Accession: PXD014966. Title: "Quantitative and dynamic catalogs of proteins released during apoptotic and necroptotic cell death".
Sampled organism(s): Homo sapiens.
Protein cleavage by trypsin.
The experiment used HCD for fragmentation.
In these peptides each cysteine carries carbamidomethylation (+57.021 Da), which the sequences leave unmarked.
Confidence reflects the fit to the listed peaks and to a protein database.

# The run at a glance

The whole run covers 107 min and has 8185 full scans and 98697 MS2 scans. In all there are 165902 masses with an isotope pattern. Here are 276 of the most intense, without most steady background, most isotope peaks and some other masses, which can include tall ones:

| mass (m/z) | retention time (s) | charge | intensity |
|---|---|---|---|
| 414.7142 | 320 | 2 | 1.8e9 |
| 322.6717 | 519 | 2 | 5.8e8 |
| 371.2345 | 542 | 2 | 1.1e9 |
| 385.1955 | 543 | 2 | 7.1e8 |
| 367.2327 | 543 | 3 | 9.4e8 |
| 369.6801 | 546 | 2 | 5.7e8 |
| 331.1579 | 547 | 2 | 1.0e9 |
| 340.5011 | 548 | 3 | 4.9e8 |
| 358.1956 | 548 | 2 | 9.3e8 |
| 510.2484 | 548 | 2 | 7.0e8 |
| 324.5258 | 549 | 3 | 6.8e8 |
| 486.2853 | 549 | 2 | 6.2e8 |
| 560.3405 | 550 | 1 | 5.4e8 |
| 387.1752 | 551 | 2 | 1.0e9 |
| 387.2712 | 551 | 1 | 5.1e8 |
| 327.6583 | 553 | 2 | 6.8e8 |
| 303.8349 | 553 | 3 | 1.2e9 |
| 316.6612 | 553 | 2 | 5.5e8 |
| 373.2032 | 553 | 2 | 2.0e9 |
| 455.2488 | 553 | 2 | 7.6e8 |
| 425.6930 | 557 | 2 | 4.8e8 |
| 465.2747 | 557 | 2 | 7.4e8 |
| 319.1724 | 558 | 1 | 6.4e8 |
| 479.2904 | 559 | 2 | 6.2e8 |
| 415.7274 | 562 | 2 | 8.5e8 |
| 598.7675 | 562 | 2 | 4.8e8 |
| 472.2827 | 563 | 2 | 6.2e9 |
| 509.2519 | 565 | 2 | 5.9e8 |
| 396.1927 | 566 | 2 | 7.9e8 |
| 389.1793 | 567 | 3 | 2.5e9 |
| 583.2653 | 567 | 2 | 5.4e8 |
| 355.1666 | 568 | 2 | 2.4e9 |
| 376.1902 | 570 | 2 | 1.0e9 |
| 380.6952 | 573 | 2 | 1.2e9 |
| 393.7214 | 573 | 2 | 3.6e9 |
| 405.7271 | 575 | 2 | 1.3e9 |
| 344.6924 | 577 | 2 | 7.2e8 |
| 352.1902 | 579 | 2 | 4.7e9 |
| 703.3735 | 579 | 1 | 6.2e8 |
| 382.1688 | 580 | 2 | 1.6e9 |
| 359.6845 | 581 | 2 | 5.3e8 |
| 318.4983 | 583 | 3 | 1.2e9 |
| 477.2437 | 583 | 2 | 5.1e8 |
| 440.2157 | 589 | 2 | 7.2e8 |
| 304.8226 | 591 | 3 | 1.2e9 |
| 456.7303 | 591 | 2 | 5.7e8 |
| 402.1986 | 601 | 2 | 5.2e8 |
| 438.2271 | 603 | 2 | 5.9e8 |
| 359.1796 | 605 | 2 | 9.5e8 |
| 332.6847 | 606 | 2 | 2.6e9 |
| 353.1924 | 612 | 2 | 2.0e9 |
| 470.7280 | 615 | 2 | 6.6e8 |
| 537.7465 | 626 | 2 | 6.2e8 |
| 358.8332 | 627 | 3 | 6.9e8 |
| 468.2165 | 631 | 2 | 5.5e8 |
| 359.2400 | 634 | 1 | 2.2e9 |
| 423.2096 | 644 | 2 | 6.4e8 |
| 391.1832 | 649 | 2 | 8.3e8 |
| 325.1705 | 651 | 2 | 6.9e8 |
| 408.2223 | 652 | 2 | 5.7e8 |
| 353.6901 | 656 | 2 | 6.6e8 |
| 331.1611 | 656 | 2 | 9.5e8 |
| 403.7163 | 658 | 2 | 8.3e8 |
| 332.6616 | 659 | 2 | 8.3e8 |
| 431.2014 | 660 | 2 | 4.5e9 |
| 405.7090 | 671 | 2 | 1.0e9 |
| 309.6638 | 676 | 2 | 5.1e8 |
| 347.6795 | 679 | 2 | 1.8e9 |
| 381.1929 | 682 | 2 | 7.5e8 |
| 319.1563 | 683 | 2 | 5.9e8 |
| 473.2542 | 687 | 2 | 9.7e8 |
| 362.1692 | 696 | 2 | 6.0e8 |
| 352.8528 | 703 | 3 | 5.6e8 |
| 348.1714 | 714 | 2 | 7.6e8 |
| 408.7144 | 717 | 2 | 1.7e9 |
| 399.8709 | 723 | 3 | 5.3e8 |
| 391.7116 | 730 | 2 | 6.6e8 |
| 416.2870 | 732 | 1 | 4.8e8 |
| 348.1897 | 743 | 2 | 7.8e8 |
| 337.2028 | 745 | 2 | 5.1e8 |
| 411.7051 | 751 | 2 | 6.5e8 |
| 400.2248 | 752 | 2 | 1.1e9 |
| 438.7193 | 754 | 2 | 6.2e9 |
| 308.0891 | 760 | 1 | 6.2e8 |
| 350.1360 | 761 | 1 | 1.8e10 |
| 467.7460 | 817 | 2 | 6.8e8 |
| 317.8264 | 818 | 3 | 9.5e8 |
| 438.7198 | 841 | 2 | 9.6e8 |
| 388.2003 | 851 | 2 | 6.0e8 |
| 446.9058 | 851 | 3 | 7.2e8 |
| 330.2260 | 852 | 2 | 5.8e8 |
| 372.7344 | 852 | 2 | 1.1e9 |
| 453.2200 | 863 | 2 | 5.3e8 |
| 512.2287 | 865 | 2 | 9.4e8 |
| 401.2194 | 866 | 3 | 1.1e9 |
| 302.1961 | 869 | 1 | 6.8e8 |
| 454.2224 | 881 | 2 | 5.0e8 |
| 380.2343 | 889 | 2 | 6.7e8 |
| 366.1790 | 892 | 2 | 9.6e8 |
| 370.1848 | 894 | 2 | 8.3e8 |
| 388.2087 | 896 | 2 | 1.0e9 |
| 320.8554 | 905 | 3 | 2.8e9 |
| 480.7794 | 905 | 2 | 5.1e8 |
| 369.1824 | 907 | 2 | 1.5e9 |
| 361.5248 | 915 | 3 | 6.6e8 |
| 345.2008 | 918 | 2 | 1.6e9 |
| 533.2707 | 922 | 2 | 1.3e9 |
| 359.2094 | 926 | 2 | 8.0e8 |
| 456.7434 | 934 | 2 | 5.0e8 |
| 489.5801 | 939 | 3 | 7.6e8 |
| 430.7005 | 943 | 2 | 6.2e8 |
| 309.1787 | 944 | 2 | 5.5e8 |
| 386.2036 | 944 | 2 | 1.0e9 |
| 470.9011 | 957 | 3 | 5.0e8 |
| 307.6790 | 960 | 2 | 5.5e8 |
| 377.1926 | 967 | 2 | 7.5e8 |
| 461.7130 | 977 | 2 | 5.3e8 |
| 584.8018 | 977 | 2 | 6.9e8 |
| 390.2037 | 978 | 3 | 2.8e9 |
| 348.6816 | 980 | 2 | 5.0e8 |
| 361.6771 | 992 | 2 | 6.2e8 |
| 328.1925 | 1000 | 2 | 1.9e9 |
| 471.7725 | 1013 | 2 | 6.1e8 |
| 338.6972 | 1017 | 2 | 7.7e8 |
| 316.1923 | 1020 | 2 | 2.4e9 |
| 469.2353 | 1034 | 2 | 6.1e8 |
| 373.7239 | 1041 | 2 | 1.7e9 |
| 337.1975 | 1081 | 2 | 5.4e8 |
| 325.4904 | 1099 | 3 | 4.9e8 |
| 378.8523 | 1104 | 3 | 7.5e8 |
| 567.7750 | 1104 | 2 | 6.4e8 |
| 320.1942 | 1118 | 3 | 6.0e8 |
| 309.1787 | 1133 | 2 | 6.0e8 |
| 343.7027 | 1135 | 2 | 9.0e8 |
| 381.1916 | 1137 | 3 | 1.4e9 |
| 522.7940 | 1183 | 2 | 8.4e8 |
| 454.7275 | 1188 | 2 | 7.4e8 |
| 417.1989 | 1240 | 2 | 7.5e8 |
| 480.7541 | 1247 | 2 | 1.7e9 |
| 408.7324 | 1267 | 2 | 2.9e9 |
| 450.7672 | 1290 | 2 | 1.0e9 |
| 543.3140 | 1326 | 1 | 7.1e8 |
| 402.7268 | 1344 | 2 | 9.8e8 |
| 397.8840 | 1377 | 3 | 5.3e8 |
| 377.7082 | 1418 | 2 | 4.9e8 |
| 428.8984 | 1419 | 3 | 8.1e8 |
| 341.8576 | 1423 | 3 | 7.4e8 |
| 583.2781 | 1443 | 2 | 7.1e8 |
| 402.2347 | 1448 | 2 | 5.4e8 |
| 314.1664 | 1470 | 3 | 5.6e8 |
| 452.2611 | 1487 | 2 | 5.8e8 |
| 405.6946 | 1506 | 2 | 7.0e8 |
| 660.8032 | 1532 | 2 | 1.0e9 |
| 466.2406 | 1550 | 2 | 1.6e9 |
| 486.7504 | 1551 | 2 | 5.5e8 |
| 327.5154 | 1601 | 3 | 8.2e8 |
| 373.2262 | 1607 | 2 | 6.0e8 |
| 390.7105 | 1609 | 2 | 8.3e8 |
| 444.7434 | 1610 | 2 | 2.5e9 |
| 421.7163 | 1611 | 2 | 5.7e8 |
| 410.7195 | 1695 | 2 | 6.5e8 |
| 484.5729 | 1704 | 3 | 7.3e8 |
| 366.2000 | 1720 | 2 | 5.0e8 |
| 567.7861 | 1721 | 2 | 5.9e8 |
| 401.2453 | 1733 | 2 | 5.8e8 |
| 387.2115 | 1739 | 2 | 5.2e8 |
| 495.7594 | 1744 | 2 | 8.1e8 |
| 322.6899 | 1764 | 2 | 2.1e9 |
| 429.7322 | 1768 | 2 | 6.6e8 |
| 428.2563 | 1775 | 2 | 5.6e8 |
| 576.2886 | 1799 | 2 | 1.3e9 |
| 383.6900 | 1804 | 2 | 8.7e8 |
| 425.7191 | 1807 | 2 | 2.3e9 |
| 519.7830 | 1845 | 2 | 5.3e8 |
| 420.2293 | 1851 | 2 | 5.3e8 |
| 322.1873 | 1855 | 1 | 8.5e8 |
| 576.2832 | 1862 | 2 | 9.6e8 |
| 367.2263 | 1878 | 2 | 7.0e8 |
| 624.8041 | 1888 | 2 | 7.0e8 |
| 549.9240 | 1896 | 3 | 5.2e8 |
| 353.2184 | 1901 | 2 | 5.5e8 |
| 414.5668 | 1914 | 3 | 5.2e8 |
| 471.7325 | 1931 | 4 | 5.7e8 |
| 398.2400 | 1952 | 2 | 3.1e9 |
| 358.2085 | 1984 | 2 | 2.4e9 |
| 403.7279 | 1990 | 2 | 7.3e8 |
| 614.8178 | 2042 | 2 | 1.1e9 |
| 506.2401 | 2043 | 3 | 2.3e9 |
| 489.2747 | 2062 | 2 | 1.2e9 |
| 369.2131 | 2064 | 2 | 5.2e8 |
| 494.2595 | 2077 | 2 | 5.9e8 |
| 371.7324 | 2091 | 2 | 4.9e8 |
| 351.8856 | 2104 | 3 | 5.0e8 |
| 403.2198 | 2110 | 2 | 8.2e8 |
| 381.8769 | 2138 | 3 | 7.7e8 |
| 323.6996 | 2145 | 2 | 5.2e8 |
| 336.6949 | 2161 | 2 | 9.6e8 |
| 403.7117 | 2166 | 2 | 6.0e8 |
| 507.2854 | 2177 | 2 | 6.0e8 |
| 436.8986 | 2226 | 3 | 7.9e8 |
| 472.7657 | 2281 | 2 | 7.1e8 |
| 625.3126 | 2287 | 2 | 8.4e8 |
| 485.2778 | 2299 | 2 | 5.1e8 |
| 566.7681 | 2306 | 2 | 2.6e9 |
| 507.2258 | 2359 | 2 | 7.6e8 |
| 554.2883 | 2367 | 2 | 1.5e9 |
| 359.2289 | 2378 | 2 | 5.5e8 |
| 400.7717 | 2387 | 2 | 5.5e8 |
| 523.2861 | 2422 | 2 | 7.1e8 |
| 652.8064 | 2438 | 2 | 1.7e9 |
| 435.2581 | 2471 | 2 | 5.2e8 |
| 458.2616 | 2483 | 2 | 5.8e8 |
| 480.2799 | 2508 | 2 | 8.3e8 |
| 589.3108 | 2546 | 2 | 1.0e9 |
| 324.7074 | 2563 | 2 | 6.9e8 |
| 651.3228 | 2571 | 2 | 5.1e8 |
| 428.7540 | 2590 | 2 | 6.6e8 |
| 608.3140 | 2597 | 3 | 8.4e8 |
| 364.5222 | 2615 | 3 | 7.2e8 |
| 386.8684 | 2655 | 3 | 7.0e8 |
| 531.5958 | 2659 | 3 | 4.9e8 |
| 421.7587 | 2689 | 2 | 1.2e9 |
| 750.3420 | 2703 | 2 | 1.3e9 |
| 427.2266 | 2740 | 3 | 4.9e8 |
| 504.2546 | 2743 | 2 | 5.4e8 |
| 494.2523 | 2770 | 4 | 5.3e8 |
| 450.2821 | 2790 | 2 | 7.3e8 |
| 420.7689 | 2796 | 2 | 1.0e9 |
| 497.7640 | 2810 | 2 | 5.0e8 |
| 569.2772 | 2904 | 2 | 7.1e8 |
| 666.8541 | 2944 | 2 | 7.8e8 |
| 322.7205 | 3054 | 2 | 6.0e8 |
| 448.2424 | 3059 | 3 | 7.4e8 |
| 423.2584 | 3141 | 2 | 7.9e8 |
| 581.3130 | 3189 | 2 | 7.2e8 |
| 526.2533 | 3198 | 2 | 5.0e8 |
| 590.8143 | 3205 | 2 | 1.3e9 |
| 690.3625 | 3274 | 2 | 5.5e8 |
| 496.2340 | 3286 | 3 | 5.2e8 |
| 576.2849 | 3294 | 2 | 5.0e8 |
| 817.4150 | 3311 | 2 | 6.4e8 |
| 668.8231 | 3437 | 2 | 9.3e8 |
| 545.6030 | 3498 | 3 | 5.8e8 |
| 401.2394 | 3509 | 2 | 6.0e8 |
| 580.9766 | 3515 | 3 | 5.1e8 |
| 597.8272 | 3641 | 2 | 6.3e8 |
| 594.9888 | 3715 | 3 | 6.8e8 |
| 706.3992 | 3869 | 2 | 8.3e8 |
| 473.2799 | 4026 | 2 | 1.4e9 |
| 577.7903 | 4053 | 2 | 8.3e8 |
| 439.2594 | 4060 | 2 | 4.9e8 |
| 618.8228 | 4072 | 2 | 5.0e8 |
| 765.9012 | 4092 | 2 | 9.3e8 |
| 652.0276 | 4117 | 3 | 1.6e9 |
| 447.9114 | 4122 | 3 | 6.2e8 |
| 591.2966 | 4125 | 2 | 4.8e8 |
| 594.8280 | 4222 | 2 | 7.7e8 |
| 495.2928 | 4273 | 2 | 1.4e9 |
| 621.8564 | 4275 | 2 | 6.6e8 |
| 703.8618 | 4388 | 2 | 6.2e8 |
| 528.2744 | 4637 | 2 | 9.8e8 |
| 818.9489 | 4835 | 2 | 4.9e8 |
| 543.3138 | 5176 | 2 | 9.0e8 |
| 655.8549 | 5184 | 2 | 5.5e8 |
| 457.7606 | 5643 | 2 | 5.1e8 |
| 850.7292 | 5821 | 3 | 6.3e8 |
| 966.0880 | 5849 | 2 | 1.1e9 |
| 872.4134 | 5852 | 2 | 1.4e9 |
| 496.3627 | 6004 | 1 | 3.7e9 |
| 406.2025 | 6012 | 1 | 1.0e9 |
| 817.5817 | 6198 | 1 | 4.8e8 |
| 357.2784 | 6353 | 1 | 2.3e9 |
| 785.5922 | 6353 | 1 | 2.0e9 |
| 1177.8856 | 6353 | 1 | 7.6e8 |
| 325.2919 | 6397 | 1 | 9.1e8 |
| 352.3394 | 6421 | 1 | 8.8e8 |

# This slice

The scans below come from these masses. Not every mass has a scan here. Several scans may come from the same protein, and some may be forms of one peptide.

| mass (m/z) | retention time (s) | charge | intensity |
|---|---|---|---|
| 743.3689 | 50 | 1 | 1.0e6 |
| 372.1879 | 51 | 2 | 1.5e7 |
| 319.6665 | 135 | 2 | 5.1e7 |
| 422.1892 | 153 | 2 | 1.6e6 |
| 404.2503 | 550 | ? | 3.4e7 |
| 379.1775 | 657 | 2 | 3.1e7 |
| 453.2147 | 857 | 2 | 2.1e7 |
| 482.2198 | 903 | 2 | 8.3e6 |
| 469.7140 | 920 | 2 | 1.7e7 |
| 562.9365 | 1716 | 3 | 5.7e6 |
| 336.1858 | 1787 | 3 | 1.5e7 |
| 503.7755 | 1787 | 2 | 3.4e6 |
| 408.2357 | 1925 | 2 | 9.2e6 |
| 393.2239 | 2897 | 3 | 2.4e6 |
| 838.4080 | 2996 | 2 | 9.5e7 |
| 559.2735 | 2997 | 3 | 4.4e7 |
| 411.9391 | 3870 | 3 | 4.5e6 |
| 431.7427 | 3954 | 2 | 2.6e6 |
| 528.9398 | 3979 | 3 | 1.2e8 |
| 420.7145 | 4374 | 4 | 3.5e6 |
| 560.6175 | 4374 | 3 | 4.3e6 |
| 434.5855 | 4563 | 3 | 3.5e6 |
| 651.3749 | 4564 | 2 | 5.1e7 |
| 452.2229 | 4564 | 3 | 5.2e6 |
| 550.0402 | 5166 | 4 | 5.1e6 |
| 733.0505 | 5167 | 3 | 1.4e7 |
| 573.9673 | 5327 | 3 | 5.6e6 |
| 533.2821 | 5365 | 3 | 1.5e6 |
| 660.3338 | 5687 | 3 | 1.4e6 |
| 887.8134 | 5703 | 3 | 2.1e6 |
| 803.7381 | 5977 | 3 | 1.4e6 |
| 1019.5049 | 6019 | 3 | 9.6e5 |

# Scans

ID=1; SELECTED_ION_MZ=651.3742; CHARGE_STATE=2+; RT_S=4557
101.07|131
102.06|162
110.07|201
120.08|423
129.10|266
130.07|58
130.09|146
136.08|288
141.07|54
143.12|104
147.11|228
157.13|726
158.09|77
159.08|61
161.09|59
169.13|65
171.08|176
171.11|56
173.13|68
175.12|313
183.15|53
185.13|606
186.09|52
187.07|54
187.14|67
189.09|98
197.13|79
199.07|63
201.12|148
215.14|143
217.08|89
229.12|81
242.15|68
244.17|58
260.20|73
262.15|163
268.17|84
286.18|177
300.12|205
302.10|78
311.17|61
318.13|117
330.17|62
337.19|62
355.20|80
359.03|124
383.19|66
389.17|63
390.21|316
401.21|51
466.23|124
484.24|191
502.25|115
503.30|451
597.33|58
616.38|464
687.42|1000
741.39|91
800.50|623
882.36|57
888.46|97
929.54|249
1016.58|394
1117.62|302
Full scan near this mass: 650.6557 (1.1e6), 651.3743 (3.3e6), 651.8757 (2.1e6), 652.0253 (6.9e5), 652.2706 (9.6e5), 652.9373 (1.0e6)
Best candidate: ALTSEIALLQSR
ID confidence: 0.99
Lower-ranked matches: n/a
Protein: Dolichyl-diphosphooligosaccharide--protein glycosyltransferase subunit 1 (RPN1, P04843)
What each peak is: 175.12 y1 | 262.15 y2 | 390.21 y3 | 503.30 y4 | 616.38 y5 | 687.42 y6 | 800.50 y7 | 929.54 y8 | 1016.58 y9 | 1117.62 y10 | 185.13 b2 | 286.18 b3 | 502.25 b5 | 158.09 y1-NH3 | 268.17 b3-H2O | 355.20 b4-H2O | 484.24 b5-H2O | 597.33 b6-H2O | 157.13 a2 | 161.09 internal TS-CO | 171.08 internal TS-H2O | 187.14 internal LT-CO | 189.09 internal TS | 197.13 internal LT-H2O | 199.07 internal SE-H2O | 215.14 internal LT | 217.08 internal SE | 242.15 internal LQ | 300.12 internal TSE-H2O | 318.13 internal TSE | 330.17 internal SEI | 401.21 internal SEIA | 101.07 immonium Q | 102.06 immonium E

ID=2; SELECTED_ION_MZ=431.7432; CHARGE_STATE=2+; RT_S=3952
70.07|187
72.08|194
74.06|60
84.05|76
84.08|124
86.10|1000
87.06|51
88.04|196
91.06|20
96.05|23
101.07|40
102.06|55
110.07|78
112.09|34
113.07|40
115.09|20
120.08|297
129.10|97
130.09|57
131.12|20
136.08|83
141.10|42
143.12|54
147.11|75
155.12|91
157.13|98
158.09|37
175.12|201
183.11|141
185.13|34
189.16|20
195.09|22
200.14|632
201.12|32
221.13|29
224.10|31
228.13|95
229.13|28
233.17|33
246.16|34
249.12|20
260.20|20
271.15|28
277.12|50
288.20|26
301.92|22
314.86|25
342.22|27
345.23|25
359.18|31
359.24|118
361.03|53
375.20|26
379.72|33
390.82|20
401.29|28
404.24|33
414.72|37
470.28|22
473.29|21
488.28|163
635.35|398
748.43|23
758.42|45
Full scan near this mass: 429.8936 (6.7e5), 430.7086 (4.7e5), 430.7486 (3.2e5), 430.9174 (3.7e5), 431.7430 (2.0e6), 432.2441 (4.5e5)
Best candidate: NLFELAR
ID confidence: 0.70
Lower-ranked matches: NLFQ[Deamidated]LAR (0.20)
What each peak is (first sequence): 175.12 y1 | 246.16 y2 | 359.24 y3 | 488.28 y4 | 635.35 y5 | 228.13 b2 | 375.20 b3 | 158.09 y1-NH3 | 229.13 y2-NH3 | 342.22 y3-NH3 | 470.28 y4-H2O | 87.06 a1 | 200.14 a2 | 157.13 internal LA-CO | 185.13 internal LA | 249.12 internal FE-CO | 277.12 internal FE | 84.05 immonium E-H2O | 86.10 immonium L/I | 102.06 immonium E | 112.09 immonium R-NH3 | 120.08 immonium F

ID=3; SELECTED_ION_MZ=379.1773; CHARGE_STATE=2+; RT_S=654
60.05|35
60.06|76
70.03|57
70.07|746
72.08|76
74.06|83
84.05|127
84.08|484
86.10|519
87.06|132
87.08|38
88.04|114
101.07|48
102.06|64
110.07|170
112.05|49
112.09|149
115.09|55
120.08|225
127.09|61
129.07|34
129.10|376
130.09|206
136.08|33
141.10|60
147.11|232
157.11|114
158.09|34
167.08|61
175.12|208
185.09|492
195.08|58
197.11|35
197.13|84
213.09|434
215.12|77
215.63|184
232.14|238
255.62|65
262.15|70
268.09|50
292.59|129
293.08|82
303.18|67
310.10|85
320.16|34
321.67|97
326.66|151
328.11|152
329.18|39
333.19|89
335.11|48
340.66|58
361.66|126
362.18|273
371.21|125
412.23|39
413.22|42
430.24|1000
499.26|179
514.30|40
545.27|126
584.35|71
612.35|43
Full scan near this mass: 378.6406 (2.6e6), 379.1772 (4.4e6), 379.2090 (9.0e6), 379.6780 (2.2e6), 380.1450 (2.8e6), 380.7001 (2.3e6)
Best candidate: DPDPASR
ID confidence: 0.99
Lower-ranked matches: n/a
Protein: Neutrophil elastase (ELANE, P08246)
What each peak is: 175.12 y1 | 262.15 y2 | 333.19 y3 | 430.24 y4 | 215.63 y4++ | 545.27 y5 | 321.67 y6++ | 213.09 b2 | 328.11 b3 | 157.11 y1-H2O | 158.09 y1-NH3 | 412.23 y4-H2O | 413.22 y4-NH3 | 195.08 b2-H2O | 310.10 b3-H2O | 88.04 a1 | 185.09 a2 | 60.05 immonium S | 70.07 immonium P | 112.09 immonium R-NH3

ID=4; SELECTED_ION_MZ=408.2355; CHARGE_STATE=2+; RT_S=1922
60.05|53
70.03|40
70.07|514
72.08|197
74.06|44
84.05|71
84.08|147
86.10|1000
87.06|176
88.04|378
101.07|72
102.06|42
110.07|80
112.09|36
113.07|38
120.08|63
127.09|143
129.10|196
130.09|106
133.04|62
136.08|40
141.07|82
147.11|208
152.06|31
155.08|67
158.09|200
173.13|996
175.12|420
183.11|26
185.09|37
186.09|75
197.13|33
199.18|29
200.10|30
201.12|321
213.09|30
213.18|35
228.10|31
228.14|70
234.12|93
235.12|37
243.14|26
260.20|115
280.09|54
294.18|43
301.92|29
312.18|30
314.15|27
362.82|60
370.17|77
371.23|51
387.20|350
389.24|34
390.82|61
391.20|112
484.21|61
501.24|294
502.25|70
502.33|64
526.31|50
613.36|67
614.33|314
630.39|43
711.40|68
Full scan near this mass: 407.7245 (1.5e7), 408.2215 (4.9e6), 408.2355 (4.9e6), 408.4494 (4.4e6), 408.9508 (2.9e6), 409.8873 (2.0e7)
Best candidate: NAQLELK
ID confidence: 0.99
Lower-ranked matches: n/a
Protein: DnaJ homolog subfamily C member 7 (DNAJC7, Q99615)
What each peak is: 147.11 y1 | 260.20 y2 | 389.24 y3 | 502.33 y4 | 630.39 y5 | 186.09 b2 | 314.15 b3 | 129.10 y1-H2O | 130.09 y1-NH3 | 371.23 y3-H2O | 613.36 y5-NH3 | 87.06 a1 | 158.09 a2 | 84.05 immonium E-H2O | 84.08 immonium K-NH3 | 86.10 immonium L/I | 101.07 immonium Q | 102.06 immonium E

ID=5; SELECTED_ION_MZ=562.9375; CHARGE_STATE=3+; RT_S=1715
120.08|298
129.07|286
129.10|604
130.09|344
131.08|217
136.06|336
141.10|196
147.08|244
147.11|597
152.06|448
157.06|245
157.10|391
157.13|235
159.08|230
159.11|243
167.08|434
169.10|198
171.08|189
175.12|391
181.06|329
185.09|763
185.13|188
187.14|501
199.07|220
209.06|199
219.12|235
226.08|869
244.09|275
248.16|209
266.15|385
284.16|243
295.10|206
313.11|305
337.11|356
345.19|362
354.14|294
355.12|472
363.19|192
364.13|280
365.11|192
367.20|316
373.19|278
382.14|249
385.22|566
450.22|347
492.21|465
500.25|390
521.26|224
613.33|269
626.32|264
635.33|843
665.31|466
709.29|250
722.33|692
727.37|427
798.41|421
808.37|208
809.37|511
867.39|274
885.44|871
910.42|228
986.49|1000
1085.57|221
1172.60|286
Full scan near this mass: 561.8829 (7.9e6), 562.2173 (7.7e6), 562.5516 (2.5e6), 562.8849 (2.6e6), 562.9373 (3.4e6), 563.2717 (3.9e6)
Best candidate: ENSSPSVTSANLDHTK
ID confidence: 0.99
Lower-ranked matches: n/a
Protein: Cyclin-K (CCNK, O75909)
What each peak is: 147.11 y1 | 248.16 y2 | 385.22 y3 | 500.25 y4 | 613.33 y5 | 727.37 y6 | 798.41 y7 | 885.44 y8 | 986.49 y9 | 1085.57 y10 | 1172.60 y11 | 635.33 y12++ | 244.09 b2 | 129.10 y1-H2O | 130.09 y1-NH3 | 626.32 y12-H2O++ | 226.08 b2-H2O | 313.11 b3-H2O | 266.15 internal PSV-H2O | 284.16 internal PSV | 354.14 internal DHT

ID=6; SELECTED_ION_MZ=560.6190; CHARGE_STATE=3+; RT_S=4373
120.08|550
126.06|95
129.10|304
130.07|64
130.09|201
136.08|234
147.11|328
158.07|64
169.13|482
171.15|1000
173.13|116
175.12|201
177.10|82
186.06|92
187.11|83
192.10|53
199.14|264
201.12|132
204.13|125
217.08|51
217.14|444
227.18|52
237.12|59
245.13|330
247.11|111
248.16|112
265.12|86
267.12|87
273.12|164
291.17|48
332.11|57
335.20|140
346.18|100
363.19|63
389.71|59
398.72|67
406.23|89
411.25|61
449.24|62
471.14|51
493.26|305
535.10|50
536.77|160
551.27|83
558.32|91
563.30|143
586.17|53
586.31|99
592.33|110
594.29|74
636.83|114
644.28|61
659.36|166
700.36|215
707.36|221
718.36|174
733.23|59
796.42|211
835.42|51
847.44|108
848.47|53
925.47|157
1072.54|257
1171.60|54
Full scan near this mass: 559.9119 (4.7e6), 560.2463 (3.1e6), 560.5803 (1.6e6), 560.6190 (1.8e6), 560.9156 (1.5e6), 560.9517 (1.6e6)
Best candidate: IMYTVFEHTFHVR
ID confidence: 0.99
Lower-ranked matches: n/a
Protein: Glycine--tRNA ligase (GARS1, P41250)
What each peak is: 175.12 y1 | 411.25 y3 | 558.32 y4 | 659.36 y5 | 796.42 y6 | 398.72 y6++ | 925.47 y7 | 1072.54 y8 | 536.77 y8++ | 1171.60 y9 | 586.31 y9++ | 636.83 y10++ | 718.36 y11++ | 245.13 b2 | 389.71 y6-H2O++ | 217.14 a2 | 120.08 immonium F | 136.08 immonium Y

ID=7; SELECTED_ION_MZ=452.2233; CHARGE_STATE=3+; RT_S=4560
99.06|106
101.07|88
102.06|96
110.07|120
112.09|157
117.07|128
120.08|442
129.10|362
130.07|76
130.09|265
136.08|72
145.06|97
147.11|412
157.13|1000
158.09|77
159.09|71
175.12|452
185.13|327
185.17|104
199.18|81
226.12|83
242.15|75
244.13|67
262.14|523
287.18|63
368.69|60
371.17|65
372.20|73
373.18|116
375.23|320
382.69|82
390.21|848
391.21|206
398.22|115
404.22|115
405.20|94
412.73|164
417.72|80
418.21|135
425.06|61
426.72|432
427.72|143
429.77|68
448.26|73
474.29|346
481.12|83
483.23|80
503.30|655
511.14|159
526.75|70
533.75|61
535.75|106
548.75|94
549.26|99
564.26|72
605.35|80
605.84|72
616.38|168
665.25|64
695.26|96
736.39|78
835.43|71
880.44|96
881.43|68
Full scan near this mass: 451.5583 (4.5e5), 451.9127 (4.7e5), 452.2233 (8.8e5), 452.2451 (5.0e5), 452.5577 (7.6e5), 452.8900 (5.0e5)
Best candidate: ALTSEIALLQSR + an iron(III) ion in place of three protons (+52.911 Da) (site open)
ID confidence: 0.40
Lower-ranked matches: n/a
Protein: Dolichyl-diphosphooligosaccharide--protein glycosyltransferase subunit 1 (RPN1, P04843), if the peptide is right
What each peak is: 175.12 y1 | 390.21 y3 | 503.30 y4 | 616.38 y5 | 185.13 b2 | 158.09 y1-NH3 | 372.20 y3-H2O | 373.18 y3-NH3 | 157.13 a2 | 101.07 immonium Q | 112.09 immonium R-NH3

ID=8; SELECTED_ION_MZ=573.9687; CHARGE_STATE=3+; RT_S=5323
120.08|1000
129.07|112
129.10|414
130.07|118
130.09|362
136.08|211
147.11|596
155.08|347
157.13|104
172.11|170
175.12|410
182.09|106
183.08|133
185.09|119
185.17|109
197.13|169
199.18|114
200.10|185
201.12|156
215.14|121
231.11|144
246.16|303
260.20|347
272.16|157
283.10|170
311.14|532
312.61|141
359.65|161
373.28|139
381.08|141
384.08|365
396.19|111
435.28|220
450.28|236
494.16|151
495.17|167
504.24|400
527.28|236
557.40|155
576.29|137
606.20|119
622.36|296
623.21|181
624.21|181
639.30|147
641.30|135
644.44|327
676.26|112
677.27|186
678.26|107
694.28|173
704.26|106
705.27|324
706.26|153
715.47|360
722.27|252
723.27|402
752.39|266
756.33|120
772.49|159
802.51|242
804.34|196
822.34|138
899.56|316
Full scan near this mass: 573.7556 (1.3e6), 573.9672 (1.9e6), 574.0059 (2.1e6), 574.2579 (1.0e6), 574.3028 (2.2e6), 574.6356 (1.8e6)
Best candidate: unknown

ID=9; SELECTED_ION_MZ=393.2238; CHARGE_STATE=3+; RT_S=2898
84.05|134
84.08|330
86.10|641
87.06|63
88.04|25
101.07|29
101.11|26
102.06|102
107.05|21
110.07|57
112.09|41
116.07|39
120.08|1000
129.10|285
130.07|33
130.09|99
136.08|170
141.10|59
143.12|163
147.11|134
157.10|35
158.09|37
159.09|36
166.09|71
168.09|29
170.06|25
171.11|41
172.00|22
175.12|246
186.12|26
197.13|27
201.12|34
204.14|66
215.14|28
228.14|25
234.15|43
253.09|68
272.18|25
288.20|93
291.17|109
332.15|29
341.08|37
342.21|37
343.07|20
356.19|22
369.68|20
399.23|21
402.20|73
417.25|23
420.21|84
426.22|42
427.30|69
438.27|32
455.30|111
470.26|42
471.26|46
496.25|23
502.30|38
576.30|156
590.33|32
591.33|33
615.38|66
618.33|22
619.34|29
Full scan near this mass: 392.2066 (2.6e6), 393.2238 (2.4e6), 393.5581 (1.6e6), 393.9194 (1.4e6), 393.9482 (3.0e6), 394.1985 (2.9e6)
Best candidate: KVNIFGVESGK
ID confidence: 0.99
Lower-ranked matches: n/a
Protein: Superkiller complex protein 8 (SKIC8, Q9GZS3)
What each peak is: 147.11 y1 | 204.14 y2 | 291.17 y3 | 420.21 y4 | 576.30 y6 | 342.21 b3 | 455.30 b4 | 129.10 y1-H2O | 130.09 y1-NH3 | 186.12 y2-H2O | 402.20 y4-H2O | 438.27 b4-NH3 | 101.11 a1 | 427.30 a4 | 157.10 internal GV | 228.14 internal NI | 417.25 internal IFGV | 84.05 immonium E-H2O | 84.08 immonium K-NH3 | 86.10 immonium L/I | 87.06 immonium N | 102.06 immonium E | 120.08 immonium F

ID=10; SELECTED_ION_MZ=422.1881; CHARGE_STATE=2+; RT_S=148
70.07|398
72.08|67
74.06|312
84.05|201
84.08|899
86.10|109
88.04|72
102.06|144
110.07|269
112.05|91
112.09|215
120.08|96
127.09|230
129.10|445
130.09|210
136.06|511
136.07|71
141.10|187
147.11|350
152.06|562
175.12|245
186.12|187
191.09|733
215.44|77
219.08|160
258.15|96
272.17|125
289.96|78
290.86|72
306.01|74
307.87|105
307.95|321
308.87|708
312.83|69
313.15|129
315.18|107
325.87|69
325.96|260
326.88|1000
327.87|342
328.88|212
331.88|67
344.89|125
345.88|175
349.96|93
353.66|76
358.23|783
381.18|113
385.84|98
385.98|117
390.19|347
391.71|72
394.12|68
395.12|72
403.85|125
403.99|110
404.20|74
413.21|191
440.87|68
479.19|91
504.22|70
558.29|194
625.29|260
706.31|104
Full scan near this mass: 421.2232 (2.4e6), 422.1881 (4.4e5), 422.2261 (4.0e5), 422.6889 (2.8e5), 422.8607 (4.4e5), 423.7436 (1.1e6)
Best candidate: M[Oxidation]APDHEK
ID confidence: 0.85
Lower-ranked matches: n/a
Protein: DnaJ homolog subfamily C member 7 (DNAJC7, Q99615)
What each peak is: 147.11 y1 | 413.21 y3 | 625.29 y5 | 313.15 y5++ | 219.08 b2 | 129.10 y1-H2O | 130.09 y1-NH3 | 258.15 y2-H2O | 504.22 b5-CH4SO | 191.09 a2 | 390.19 prec-CH4SO++ | 70.07 immonium P | 84.05 immonium E-H2O | 84.08 immonium K-NH3 | 88.04 immonium D | 102.06 immonium E | 110.07 immonium H

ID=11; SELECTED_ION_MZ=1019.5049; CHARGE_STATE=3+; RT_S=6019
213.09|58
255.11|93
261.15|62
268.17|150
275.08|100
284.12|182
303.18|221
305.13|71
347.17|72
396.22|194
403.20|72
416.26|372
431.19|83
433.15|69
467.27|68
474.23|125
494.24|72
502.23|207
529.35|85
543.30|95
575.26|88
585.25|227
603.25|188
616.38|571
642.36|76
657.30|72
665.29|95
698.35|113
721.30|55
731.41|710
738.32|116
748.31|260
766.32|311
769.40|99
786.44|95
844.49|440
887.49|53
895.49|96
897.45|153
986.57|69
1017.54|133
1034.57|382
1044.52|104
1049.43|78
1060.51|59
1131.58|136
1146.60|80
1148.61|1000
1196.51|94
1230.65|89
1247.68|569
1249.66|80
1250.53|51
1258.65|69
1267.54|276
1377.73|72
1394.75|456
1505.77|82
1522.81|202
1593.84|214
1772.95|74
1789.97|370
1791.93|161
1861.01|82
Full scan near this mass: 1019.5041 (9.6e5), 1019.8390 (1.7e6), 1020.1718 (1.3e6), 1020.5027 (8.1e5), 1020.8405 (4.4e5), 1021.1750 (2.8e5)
Best candidate: GGCASGLYPDAFAPVAQFVNW[Trp->Kynurenin]IDSIIQR
ID confidence: 0.90
Lower-ranked matches: n/a
Protein: Neutrophil elastase (ELANE, P08246)
What each peak is: 303.18 y2 | 416.26 y3 | 529.35 y4 | 616.38 y5 | 731.41 y6 | 844.49 y7 | 1034.57 y8 | 1148.61 y9 | 1247.68 y10 | 1394.75 y11 | 1522.81 y12 | 1593.84 y13 | 1789.97 y15 | 895.49 y15++ | 1861.01 y16 | 275.08 b3 | 433.15 b5 | 603.25 b7 | 766.32 b8 | 1049.43 b11 | 1196.51 b12 | 1267.54 b13 | 1017.54 y8-NH3 | 1131.58 y9-NH3 | 1230.65 y10-NH3 | 1377.73 y11-NH3 | 1505.77 y12-NH3 | 1772.95 y15-NH3 | 585.25 b7-H2O | 748.31 b8-H2O | 575.26 a7 | 213.09 internal PD | 268.17 internal APV | 284.12 internal PDA | 305.13 internal NW[Trp->Kynurenin] | 347.17 internal AQF | 396.22 internal PVAQ | 431.19 internal PDAF | 502.23 internal PDAFA | 543.30 internal PVAQF | 642.36 internal PVAQFV

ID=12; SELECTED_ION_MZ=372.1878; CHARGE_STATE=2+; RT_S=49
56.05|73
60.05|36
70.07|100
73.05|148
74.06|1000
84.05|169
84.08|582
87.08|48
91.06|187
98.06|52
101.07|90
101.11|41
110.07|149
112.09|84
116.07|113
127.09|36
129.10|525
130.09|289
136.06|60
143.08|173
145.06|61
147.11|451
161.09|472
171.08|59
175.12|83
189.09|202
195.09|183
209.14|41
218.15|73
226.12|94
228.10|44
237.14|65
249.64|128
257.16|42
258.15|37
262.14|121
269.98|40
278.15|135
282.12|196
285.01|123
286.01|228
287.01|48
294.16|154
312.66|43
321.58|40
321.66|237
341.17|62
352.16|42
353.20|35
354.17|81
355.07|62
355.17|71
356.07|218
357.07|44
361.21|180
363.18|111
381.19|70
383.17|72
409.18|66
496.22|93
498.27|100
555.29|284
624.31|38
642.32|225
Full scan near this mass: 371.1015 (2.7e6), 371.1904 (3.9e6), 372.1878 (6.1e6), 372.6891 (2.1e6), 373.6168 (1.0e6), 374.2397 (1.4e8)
Best candidate: TSGHVDK
ID confidence: 0.99
Lower-ranked matches: n/a
Protein: Glycine--tRNA ligase (GARS1, P41250)
What each peak is: 147.11 y1 | 262.14 y2 | 361.21 y3 | 498.27 y4 | 249.64 y4++ | 555.29 y5 | 278.15 y5++ | 642.32 y6 | 321.66 y6++ | 189.09 b2 | 383.17 b4 | 129.10 y1-H2O | 130.09 y1-NH3 | 624.31 y6-H2O | 312.66 y6-H2O++ | 171.08 b2-H2O | 228.10 b3-H2O | 74.06 a1 | 161.09 a2 | 355.17 a4 | 363.18 prec-H2O++ | 145.06 internal SG | 195.09 internal GH | 209.14 internal HV-CO | 237.14 internal HV | 282.12 internal SGH | 294.16 internal GHV | 352.16 internal HVD | 381.19 internal SGHV | 409.18 internal GHVD | 60.05 immonium S | 84.08 immonium K-NH3 | 101.11 immonium K | 110.07 immonium H

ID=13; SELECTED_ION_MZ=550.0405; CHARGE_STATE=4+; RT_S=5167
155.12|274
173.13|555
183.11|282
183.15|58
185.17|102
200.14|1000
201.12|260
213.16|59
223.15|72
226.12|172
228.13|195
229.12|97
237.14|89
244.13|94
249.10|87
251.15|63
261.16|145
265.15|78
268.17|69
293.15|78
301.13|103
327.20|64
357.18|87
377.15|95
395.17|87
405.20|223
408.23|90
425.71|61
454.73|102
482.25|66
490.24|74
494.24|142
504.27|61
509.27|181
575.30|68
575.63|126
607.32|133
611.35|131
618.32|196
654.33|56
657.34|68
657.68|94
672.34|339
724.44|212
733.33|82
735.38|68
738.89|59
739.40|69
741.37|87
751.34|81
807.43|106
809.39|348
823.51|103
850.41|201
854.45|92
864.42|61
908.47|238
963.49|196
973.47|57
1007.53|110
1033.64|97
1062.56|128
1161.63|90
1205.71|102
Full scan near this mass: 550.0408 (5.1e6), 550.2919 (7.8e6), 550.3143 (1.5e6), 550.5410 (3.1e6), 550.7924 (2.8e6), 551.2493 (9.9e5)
Best candidate: NLVEQHIQDIVVHYTFNK
ID confidence: 0.99
Lower-ranked matches: n/a
Protein: Dolichyl-diphosphooligosaccharide--protein glycosyltransferase subunit 1 (RPN1, P04843)
What each peak is: 261.16 y2 | 408.23 y3 | 509.27 y4 | 672.34 y5 | 809.39 y6 | 405.20 y6++ | 908.47 y7 | 454.73 y7++ | 1007.53 y8 | 504.27 y8++ | 618.32 y10++ | 738.89 y12++ | 807.43 y13++ | 657.34 y16+++ | 228.13 b2 | 327.20 b3 | 244.13 y2-NH3 | 654.33 y5-H2O | 200.14 a2 | 185.17 internal LV-CO | 201.12 internal VE-CO | 213.16 internal LV | 223.15 internal HI-CO | 229.12 internal VE | 237.14 internal VH | 251.15 internal HI | 301.13 internal HY | 357.18 internal VEQ | 494.24 internal VEQH | 657.68 y16+++ isotope | 739.40 y12++ isotope

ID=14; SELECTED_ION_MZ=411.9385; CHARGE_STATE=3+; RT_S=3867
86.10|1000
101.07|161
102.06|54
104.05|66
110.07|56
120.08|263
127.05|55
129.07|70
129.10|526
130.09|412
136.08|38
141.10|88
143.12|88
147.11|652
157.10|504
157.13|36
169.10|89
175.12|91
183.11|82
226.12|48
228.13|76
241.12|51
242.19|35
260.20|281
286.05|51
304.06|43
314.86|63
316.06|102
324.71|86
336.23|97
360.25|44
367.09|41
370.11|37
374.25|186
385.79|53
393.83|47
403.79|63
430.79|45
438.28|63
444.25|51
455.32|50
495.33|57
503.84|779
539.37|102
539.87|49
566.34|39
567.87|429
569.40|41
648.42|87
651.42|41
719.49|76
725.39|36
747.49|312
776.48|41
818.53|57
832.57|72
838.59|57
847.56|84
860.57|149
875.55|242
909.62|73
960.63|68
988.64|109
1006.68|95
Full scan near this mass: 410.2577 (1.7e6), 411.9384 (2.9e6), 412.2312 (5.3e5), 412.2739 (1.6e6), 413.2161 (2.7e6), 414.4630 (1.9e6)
Best candidate: VGAPALRPLVIK
ID confidence: 0.99
Lower-ranked matches: n/a
Protein: CCAAT/enhancer-binding protein alpha (CEBPA, P49715)
What each peak is: 147.11 y1 | 260.20 y2 | 569.40 y5 | 838.59 y7 | 909.62 y8 | 455.32 y8++ | 1006.68 y9 | 503.84 y9++ | 336.23 y9+++ | 567.87 y11++ | 157.10 b2 | 228.13 b3 | 875.55 b9 | 438.28 b9++ | 130.09 y1-NH3 | 242.19 y2-H2O | 495.33 y9-NH3++ | 129.10 a2 | 847.56 a9 | 101.07 internal GA-CO | 129.07 internal GA | 141.10 internal AP-CO | 169.10 internal AP | 226.12 internal GAP | 648.42 internal PALRPL | 86.10 immonium L/I

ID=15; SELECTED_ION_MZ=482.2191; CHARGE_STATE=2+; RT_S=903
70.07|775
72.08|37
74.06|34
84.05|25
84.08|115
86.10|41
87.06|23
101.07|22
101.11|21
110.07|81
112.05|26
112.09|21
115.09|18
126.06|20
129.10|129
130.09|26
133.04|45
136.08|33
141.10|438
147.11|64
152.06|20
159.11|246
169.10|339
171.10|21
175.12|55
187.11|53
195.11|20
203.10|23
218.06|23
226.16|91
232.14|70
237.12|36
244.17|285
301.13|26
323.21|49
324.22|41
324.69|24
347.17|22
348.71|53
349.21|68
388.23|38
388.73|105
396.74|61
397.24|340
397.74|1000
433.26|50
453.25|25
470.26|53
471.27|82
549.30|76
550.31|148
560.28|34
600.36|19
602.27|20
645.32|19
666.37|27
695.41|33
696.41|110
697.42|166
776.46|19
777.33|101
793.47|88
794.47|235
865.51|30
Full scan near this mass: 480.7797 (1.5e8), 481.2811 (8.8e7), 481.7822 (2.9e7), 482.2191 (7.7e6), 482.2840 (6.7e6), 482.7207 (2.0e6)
Best candidate: SVGCNVDGR
ID confidence: 0.65
Lower-ranked matches: n/a
Protein: Large ribosomal subunit protein uL11 (RPL12, P30050), if the peptide is right
What each peak is: 175.12 y1 | 232.14 y2 | 347.17 y3 | 560.28 y5 | 777.33 y7 | 187.11 b2 | 169.10 b2-H2O | 159.11 a2 | 72.08 immonium V | 87.06 immonium N | 112.09 immonium R-NH3 | 133.04 immonium C(cam)

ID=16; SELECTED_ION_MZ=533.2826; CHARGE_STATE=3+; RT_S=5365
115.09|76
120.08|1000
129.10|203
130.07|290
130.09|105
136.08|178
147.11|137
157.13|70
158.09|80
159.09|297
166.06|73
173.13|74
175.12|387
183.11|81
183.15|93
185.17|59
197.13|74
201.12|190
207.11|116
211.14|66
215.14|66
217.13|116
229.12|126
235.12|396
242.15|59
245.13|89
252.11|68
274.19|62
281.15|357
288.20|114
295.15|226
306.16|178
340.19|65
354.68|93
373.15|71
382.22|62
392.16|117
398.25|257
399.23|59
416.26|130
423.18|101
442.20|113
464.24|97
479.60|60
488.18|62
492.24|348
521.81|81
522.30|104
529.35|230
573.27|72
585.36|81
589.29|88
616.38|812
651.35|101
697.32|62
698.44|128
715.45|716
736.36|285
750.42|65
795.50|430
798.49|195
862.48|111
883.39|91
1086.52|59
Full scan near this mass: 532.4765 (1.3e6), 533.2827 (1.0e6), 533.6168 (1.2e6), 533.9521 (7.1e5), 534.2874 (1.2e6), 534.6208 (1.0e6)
Best candidate: PHAWPFM[Oxidation]VSLQLR
ID confidence: 0.99
Lower-ranked matches: n/a
Protein: Neutrophil elastase (ELANE, P08246)
What each peak is: 175.12 y1 | 288.20 y2 | 416.26 y3 | 529.35 y4 | 616.38 y5 | 715.45 y6 | 862.48 y7 | 235.12 b2 | 306.16 b3 | 492.24 b4 | 589.29 b5 | 295.15 b5++ | 736.36 b6 | 442.20 b7++ | 158.09 y1-NH3 | 398.25 y3-H2O | 399.23 y3-NH3 | 798.49 y7-CH4SO | 464.24 a4 | 173.13 internal SL-CO | 183.11 internal SL-H2O | 201.12 internal SL | 217.13 internal PF-CO | 242.15 internal LQ | 245.13 internal PF | 392.16 internal PFM[Oxidation] | 120.08 immonium F | 159.09 immonium W

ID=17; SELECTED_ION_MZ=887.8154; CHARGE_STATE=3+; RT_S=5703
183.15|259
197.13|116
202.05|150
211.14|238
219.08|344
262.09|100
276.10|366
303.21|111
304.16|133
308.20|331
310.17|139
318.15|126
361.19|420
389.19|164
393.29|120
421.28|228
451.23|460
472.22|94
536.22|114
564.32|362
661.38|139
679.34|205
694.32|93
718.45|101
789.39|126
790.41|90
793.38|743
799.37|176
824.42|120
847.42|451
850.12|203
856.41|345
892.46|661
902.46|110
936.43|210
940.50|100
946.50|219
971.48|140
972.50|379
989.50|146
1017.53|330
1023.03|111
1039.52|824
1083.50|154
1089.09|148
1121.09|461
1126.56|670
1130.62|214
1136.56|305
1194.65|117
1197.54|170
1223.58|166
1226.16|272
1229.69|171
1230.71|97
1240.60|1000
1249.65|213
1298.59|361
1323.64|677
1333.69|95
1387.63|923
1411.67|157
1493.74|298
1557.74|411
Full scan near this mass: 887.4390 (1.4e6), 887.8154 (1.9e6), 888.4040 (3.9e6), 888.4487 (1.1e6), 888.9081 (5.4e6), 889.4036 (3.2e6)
Best candidate: LPPLPVTPGM[Oxidation]EGAGVVIAVGEGVSDRK
ID confidence: 0.99
Lower-ranked matches: n/a
Protein: Synaptic vesicle membrane protein VAT-1 homolog (VAT1, Q99536)
What each peak is: 303.21 y2 | 790.41 y7 | 847.42 y8 | 946.50 y9 | 1017.53 y10 | 1130.62 y11 | 1229.69 y12 | 972.50 y20++ | 1023.03 y21++ | 1121.09 y23++ | 1226.16 y25++ | 850.12 y26+++ | 211.14 b2 | 308.20 b3 | 421.28 b4 | 718.45 b7 | 1333.69 b14 | 940.50 y20-CH4SO++ | 1089.09 y23-CH4SO++ | 1249.65 b26-NH3++ | 183.15 a2 | 393.29 a4
Probable co-eluting peptide: KPVEGYDISFLITNFHTEQMYK/3 at m/z 887.44, with 310.17 y2 | 799.37 y6 | 902.46 b8 | 936.43 y7 | 989.50 b9 | 1083.50 y8 | 1136.56 b10 | 1197.54 y9 | 1298.59 y10 | 1411.67 y11

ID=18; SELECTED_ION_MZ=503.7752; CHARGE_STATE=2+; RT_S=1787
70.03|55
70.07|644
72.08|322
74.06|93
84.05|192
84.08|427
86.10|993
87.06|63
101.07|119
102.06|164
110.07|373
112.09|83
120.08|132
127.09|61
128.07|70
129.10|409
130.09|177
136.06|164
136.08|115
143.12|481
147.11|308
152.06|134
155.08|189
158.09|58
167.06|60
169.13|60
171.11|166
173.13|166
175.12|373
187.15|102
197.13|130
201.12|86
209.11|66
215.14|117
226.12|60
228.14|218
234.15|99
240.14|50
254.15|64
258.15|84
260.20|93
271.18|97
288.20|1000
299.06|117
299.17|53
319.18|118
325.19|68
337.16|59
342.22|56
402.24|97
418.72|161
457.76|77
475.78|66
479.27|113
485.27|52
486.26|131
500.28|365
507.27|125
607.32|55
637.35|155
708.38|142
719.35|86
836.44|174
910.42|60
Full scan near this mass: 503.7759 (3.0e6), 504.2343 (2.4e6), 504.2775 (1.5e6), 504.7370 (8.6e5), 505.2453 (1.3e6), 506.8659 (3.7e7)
Best candidate: GLGAAHPDLR
ID confidence: 0.99
Lower-ranked matches: n/a
Protein: CCAAT/enhancer-binding protein alpha (CEBPA, P49715)
What each peak is: 175.12 y1 | 288.20 y2 | 500.28 y4 | 637.35 y5 | 319.18 y5++ | 708.38 y6 | 836.44 y8 | 418.72 y8++ | 171.11 b2 | 228.14 b3 | 299.17 b4 | 507.27 b6 | 719.35 b8 | 158.09 y1-NH3 | 271.18 y2-NH3 | 143.12 a2 | 479.27 a6 | 209.11 internal AH | 337.16 internal GAAH | 70.07 immonium P | 86.10 immonium L/I | 110.07 immonium H | 112.09 immonium R-NH3

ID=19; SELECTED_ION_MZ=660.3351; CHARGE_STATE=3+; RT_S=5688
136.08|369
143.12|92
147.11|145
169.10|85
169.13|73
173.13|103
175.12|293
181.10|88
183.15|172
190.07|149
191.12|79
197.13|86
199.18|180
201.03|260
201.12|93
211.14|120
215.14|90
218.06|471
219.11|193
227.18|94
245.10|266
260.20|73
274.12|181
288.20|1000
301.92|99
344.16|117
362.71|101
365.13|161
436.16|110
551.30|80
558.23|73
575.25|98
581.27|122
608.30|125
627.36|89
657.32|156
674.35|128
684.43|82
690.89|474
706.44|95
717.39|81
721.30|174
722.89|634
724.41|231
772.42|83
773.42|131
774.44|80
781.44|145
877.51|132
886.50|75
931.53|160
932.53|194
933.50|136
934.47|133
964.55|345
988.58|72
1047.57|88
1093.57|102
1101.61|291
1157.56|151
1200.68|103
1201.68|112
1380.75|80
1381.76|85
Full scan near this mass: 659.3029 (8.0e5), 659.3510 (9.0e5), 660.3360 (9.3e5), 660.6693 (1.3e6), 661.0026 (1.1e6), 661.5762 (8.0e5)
Best candidate: GCFAVPM[Oxidation]VHSTFLIDLR
ID confidence: 0.99
Lower-ranked matches: n/a
Protein: Procollagen galactosyltransferase 1 (COLGALT1, Q8NBJ5)
What each peak is: 175.12 y1 | 288.20 y2 | 877.51 y7 | 964.55 y8 | 1101.61 y9 | 551.30 y9++ | 1200.68 y10 | 674.35 y11++ | 722.89 y12++ | 772.42 y13++ | 218.06 b2 | 365.13 b3 | 436.16 b4 | 690.89 y12-CH4SO++ | 190.07 a2 | 344.16 internal VPM[Oxidation] | 1201.68 y10 isotope

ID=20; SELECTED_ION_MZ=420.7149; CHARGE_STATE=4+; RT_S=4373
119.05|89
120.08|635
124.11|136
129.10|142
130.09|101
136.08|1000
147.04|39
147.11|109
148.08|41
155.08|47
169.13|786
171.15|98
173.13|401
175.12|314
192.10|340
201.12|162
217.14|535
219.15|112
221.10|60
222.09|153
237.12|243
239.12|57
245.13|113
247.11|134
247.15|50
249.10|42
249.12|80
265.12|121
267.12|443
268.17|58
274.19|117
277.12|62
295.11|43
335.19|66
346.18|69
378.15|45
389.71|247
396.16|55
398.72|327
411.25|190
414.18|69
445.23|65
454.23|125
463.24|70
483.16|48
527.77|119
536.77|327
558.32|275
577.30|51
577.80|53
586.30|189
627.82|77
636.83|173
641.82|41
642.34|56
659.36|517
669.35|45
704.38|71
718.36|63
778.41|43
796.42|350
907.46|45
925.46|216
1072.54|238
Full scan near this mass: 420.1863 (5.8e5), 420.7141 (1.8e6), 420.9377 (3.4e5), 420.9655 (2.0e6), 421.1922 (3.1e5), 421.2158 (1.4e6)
Same neutral mass as scan 6, at another charge and at about the same time. Recurring here: that scan's y6, y6++, y7, y8, y8++, y9++, y10++ and y11++.
Best candidate: IMYTVFEHTFHVR
ID confidence: 0.99
Lower-ranked matches: n/a
Protein: Glycine--tRNA ligase (GARS1, P41250)
What each peak is: 175.12 y1 | 274.19 y2 | 411.25 y3 | 558.32 y4 | 659.36 y5 | 796.42 y6 | 398.72 y6++ | 925.46 y7 | 463.24 y7++ | 1072.54 y8 | 536.77 y8++ | 586.30 y9++ | 636.83 y10++ | 718.36 y11++ | 245.13 b2 | 642.34 y5-NH3 | 778.41 y6-H2O | 389.71 y6-H2O++ | 907.46 y7-H2O | 454.23 y7-H2O++ | 527.77 y8-H2O++ | 577.30 y9-H2O++ | 627.82 y10-H2O++ | 217.14 a2 | 173.13 internal TV-CO | 201.12 internal TV | 219.15 internal VF-CO | 221.10 internal HT-H2O | 237.12 internal YT-CO | 239.12 internal HT | 247.11 internal YT-H2O | 247.15 internal VF | 249.12 internal TF | 265.12 internal YT | 267.12 internal MY-CO | 277.12 internal FE | 295.11 internal MY | 414.18 internal FEH | 120.08 immonium F | 136.08 immonium Y | 577.80 y9-H2O++ isotope

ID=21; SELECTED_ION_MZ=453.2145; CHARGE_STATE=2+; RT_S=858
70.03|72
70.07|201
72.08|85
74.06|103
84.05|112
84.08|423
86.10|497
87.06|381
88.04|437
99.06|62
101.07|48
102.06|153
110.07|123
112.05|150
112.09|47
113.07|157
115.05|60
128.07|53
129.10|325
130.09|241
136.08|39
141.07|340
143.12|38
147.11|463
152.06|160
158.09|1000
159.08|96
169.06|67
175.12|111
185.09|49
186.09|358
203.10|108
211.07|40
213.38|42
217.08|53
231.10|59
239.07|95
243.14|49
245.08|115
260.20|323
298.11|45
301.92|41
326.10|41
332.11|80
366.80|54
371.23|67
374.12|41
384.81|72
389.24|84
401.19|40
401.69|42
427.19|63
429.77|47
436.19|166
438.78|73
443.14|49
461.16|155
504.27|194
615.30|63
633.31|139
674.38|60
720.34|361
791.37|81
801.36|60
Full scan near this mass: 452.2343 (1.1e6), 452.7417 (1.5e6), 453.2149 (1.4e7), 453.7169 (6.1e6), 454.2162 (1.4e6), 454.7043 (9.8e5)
Best candidate: NASEDEIK
ID confidence: 0.99
Lower-ranked matches: n/a
Protein: DnaJ homolog subfamily C member 7 (DNAJC7, Q99615)
What each peak is: 147.11 y1 | 260.20 y2 | 389.24 y3 | 504.27 y4 | 633.31 y5 | 720.34 y6 | 791.37 y7 | 186.09 b2 | 129.10 y1-H2O | 130.09 y1-NH3 | 371.23 y3-H2O | 615.30 y5-H2O | 169.06 b2-NH3 | 87.06 a1 | 158.09 a2 | 141.07 internal AS-H2O | 159.08 internal AS | 217.08 internal SE | 243.14 internal EI | 245.08 internal ED | 332.11 internal SED | 374.12 internal EDE | 461.16 internal SEDE | 84.05 immonium E-H2O | 84.08 immonium K-NH3 | 86.10 immonium L/I | 88.04 immonium D | 102.06 immonium E

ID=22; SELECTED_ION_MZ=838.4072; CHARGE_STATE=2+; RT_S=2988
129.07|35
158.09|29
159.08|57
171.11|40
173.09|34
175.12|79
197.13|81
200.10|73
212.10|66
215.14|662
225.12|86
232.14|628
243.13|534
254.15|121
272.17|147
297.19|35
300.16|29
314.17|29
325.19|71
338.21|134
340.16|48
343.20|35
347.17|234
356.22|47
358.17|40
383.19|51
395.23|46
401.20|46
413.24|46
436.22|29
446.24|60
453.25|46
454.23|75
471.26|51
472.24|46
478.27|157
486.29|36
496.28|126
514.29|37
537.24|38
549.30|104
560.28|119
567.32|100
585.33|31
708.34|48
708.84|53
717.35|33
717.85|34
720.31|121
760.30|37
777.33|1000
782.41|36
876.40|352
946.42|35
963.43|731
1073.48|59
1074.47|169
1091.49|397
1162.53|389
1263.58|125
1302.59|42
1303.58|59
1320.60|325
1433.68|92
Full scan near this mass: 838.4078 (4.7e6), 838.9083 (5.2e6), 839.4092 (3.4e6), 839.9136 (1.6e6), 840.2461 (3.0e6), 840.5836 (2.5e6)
Best candidate: EILGTAQSVGCNVDGR
ID confidence: 0.99
Lower-ranked matches: n/a
Protein: Large ribosomal subunit protein uL11 (RPL12, P30050)
What each peak is: 175.12 y1 | 232.14 y2 | 347.17 y3 | 446.24 y4 | 560.28 y5 | 720.31 y6 | 777.33 y7 | 876.40 y8 | 963.43 y9 | 1091.49 y10 | 1162.53 y11 | 1263.58 y12 | 1320.60 y13 | 1433.68 y14 | 717.35 y14++ | 243.13 b2 | 356.22 b3 | 413.24 b4 | 514.29 b5 | 585.33 b6 | 158.09 y1-NH3 | 760.30 y7-NH3 | 946.42 y9-NH3 | 1073.48 y10-H2O | 1074.47 y10-NH3 | 537.24 y10-H2O++ | 1302.59 y13-H2O | 1303.58 y13-NH3 | 708.34 y14-H2O++ | 225.12 b2-H2O | 338.21 b3-H2O | 395.23 b4-H2O | 496.28 b5-H2O | 567.32 b6-H2O | 782.41 b8-H2O | 215.14 a2 | 486.29 a5 | 159.08 internal GT | 171.11 internal LG | 173.09 internal TA | 200.10 internal AQ | 343.20 internal LGTA | 358.17 internal GTAQ | 708.84 y14-H2O++ isotope | 717.85 y14++ isotope

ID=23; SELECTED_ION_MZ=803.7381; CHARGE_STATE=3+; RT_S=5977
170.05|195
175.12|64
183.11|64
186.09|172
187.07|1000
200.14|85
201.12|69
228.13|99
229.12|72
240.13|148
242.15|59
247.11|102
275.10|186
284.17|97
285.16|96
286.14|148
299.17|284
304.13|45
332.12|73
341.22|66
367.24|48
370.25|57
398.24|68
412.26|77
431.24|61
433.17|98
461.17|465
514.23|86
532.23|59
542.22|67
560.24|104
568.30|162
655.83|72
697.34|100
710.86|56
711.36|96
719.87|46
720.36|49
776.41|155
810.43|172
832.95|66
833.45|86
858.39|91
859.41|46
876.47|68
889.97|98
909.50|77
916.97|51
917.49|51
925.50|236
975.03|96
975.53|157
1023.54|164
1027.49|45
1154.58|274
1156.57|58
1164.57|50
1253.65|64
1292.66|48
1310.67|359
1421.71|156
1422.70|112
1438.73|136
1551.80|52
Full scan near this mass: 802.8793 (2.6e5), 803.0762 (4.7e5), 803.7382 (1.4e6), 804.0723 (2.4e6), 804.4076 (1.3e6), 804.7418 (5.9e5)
Best candidate: [Gln->pyro-Glu]-QYGEVANLLQGVMNVLEHFHK
ID confidence: 0.99
Lower-ranked matches: n/a
Protein: Vacuolar protein sorting-associated protein 53 homolog (VPS53, Q5VIR6)
What each peak is: 284.17 y2 | 431.24 y3 | 568.30 y4 | 697.34 y5 | 810.43 y6 | 909.50 y7 | 1023.54 y8 | 1154.58 y9 | 1253.65 y10 | 1310.67 y11 | 655.83 y11++ | 1438.73 y12 | 719.87 y12++ | 1551.80 y13 | 776.41 y13++ | 832.95 y14++ | 889.97 y15++ | 925.50 y16++ | 975.03 y17++ | 275.10 b2 | 332.12 b3 | 461.17 b4 | 560.24 b5 | 858.39 b8 | 1156.57 b11 | 1292.66 y11-H2O | 1421.71 y12-NH3 | 710.86 y12-H2O++ | 711.36 y12-NH3++ | 916.97 y16-NH3++ | 542.22 b5-H2O | 247.11 a2 | 304.13 a3 | 433.17 a4 | 186.09 internal AN | 187.07 internal GE | 200.14 internal NL-CO | 201.12 internal EV-CO | 228.13 internal NL | 229.12 internal EV | 242.15 internal LQ | 285.16 internal VAN | 286.14 internal GEV | 299.17 internal ANL | 341.22 internal NLL | 398.24 internal VANL | 412.26 internal ANLL | 833.45 y14++ isotope | 975.53 y17++ isotope

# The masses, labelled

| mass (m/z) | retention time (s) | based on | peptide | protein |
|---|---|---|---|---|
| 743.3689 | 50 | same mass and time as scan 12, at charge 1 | TSGHVDK | GARS1 |
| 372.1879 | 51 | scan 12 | TSGHVDK | GARS1 |
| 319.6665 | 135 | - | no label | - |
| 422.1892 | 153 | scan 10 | M[Oxidation]APDHEK | DNAJC7 |
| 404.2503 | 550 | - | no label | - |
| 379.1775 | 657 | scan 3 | DPDPASR | ELANE |
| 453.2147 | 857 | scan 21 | NASEDEIK | DNAJC7 |
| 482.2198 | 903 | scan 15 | SVGCNVDGR (uncertain) | RPL12, if the peptide is right |
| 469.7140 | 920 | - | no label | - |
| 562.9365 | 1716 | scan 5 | ENSSPSVTSANLDHTK | CCNK |
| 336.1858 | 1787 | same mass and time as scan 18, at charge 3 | GLGAAHPDLR | CEBPA |
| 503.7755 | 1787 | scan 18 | GLGAAHPDLR | CEBPA |
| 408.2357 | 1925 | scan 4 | NAQLELK | DNAJC7 |
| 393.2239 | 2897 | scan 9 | KVNIFGVESGK | SKIC8 |
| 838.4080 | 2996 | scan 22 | EILGTAQSVGCNVDGR | RPL12 |
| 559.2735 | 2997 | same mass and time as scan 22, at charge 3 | EILGTAQSVGCNVDGR | RPL12 |
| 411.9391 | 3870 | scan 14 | VGAPALRPLVIK | CEBPA |
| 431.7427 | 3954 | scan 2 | NLFELAR (uncertain) | - |
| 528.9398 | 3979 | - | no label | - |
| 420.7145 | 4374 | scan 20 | IMYTVFEHTFHVR | GARS1 |
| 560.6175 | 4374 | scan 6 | IMYTVFEHTFHVR | GARS1 |
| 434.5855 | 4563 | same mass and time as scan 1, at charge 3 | ALTSEIALLQSR | RPN1 |
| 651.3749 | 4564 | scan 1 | ALTSEIALLQSR | RPN1 |
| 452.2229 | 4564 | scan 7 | ALTSEIALLQSR + an iron(III) ion in place of three protons (+52.911 Da) (site open) (only a guess) | RPN1, if the peptide is right |
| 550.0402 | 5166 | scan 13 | NLVEQHIQDIVVHYTFNK | RPN1 |
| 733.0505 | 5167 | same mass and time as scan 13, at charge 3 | NLVEQHIQDIVVHYTFNK | RPN1 |
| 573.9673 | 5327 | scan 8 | no label | - |
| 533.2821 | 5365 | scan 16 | PHAWPFM[Oxidation]VSLQLR | ELANE |
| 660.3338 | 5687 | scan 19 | GCFAVPM[Oxidation]VHSTFLIDLR | COLGALT1 |
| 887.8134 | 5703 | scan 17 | LPPLPVTPGM[Oxidation]EGAGVVIAVGEGVSDRK | VAT1 |
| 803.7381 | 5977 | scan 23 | [Gln->pyro-Glu]-QYGEVANLLQGVMNVLEHFHK | VPS53 |
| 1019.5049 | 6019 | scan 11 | GGCASGLYPDAFAPVAQFVNW[Trp->Kynurenin]IDSIIQR | ELANE |

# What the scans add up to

- Scans 1 and 13: 2 peptides of Dolichyl-diphosphooligosaccharide--protein glycosyltransferase subunit 1 (RPN1, P04843). These scans cover residues 415-432 and 525-536 of its 607 residues. Scan 7 may belong here too.
- Scans 3, 11 and 16: 3 peptides of Neutrophil elastase (ELANE, P08246). These scans cover residues 38-50, 221-248 and 259-265 of its 267 residues.
- Scans 4, 10 and 21: 3 peptides of DnaJ homolog subfamily C member 7 (DNAJC7, Q99615). These scans cover residues 239-245, 369-375 and 391-398 of its 494 residues.
- Scans 6, 12 and 20: 2 peptides of Glycine--tRNA ligase (GARS1, P41250). These scans cover residues 191-197 and 584-596 of its 739 residues.
- Scans 14 and 18: 2 peptides of CCAAT/enhancer-binding protein alpha (CEBPA, P49715). These scans cover residues 150-161 and 255-264 of its 358 residues.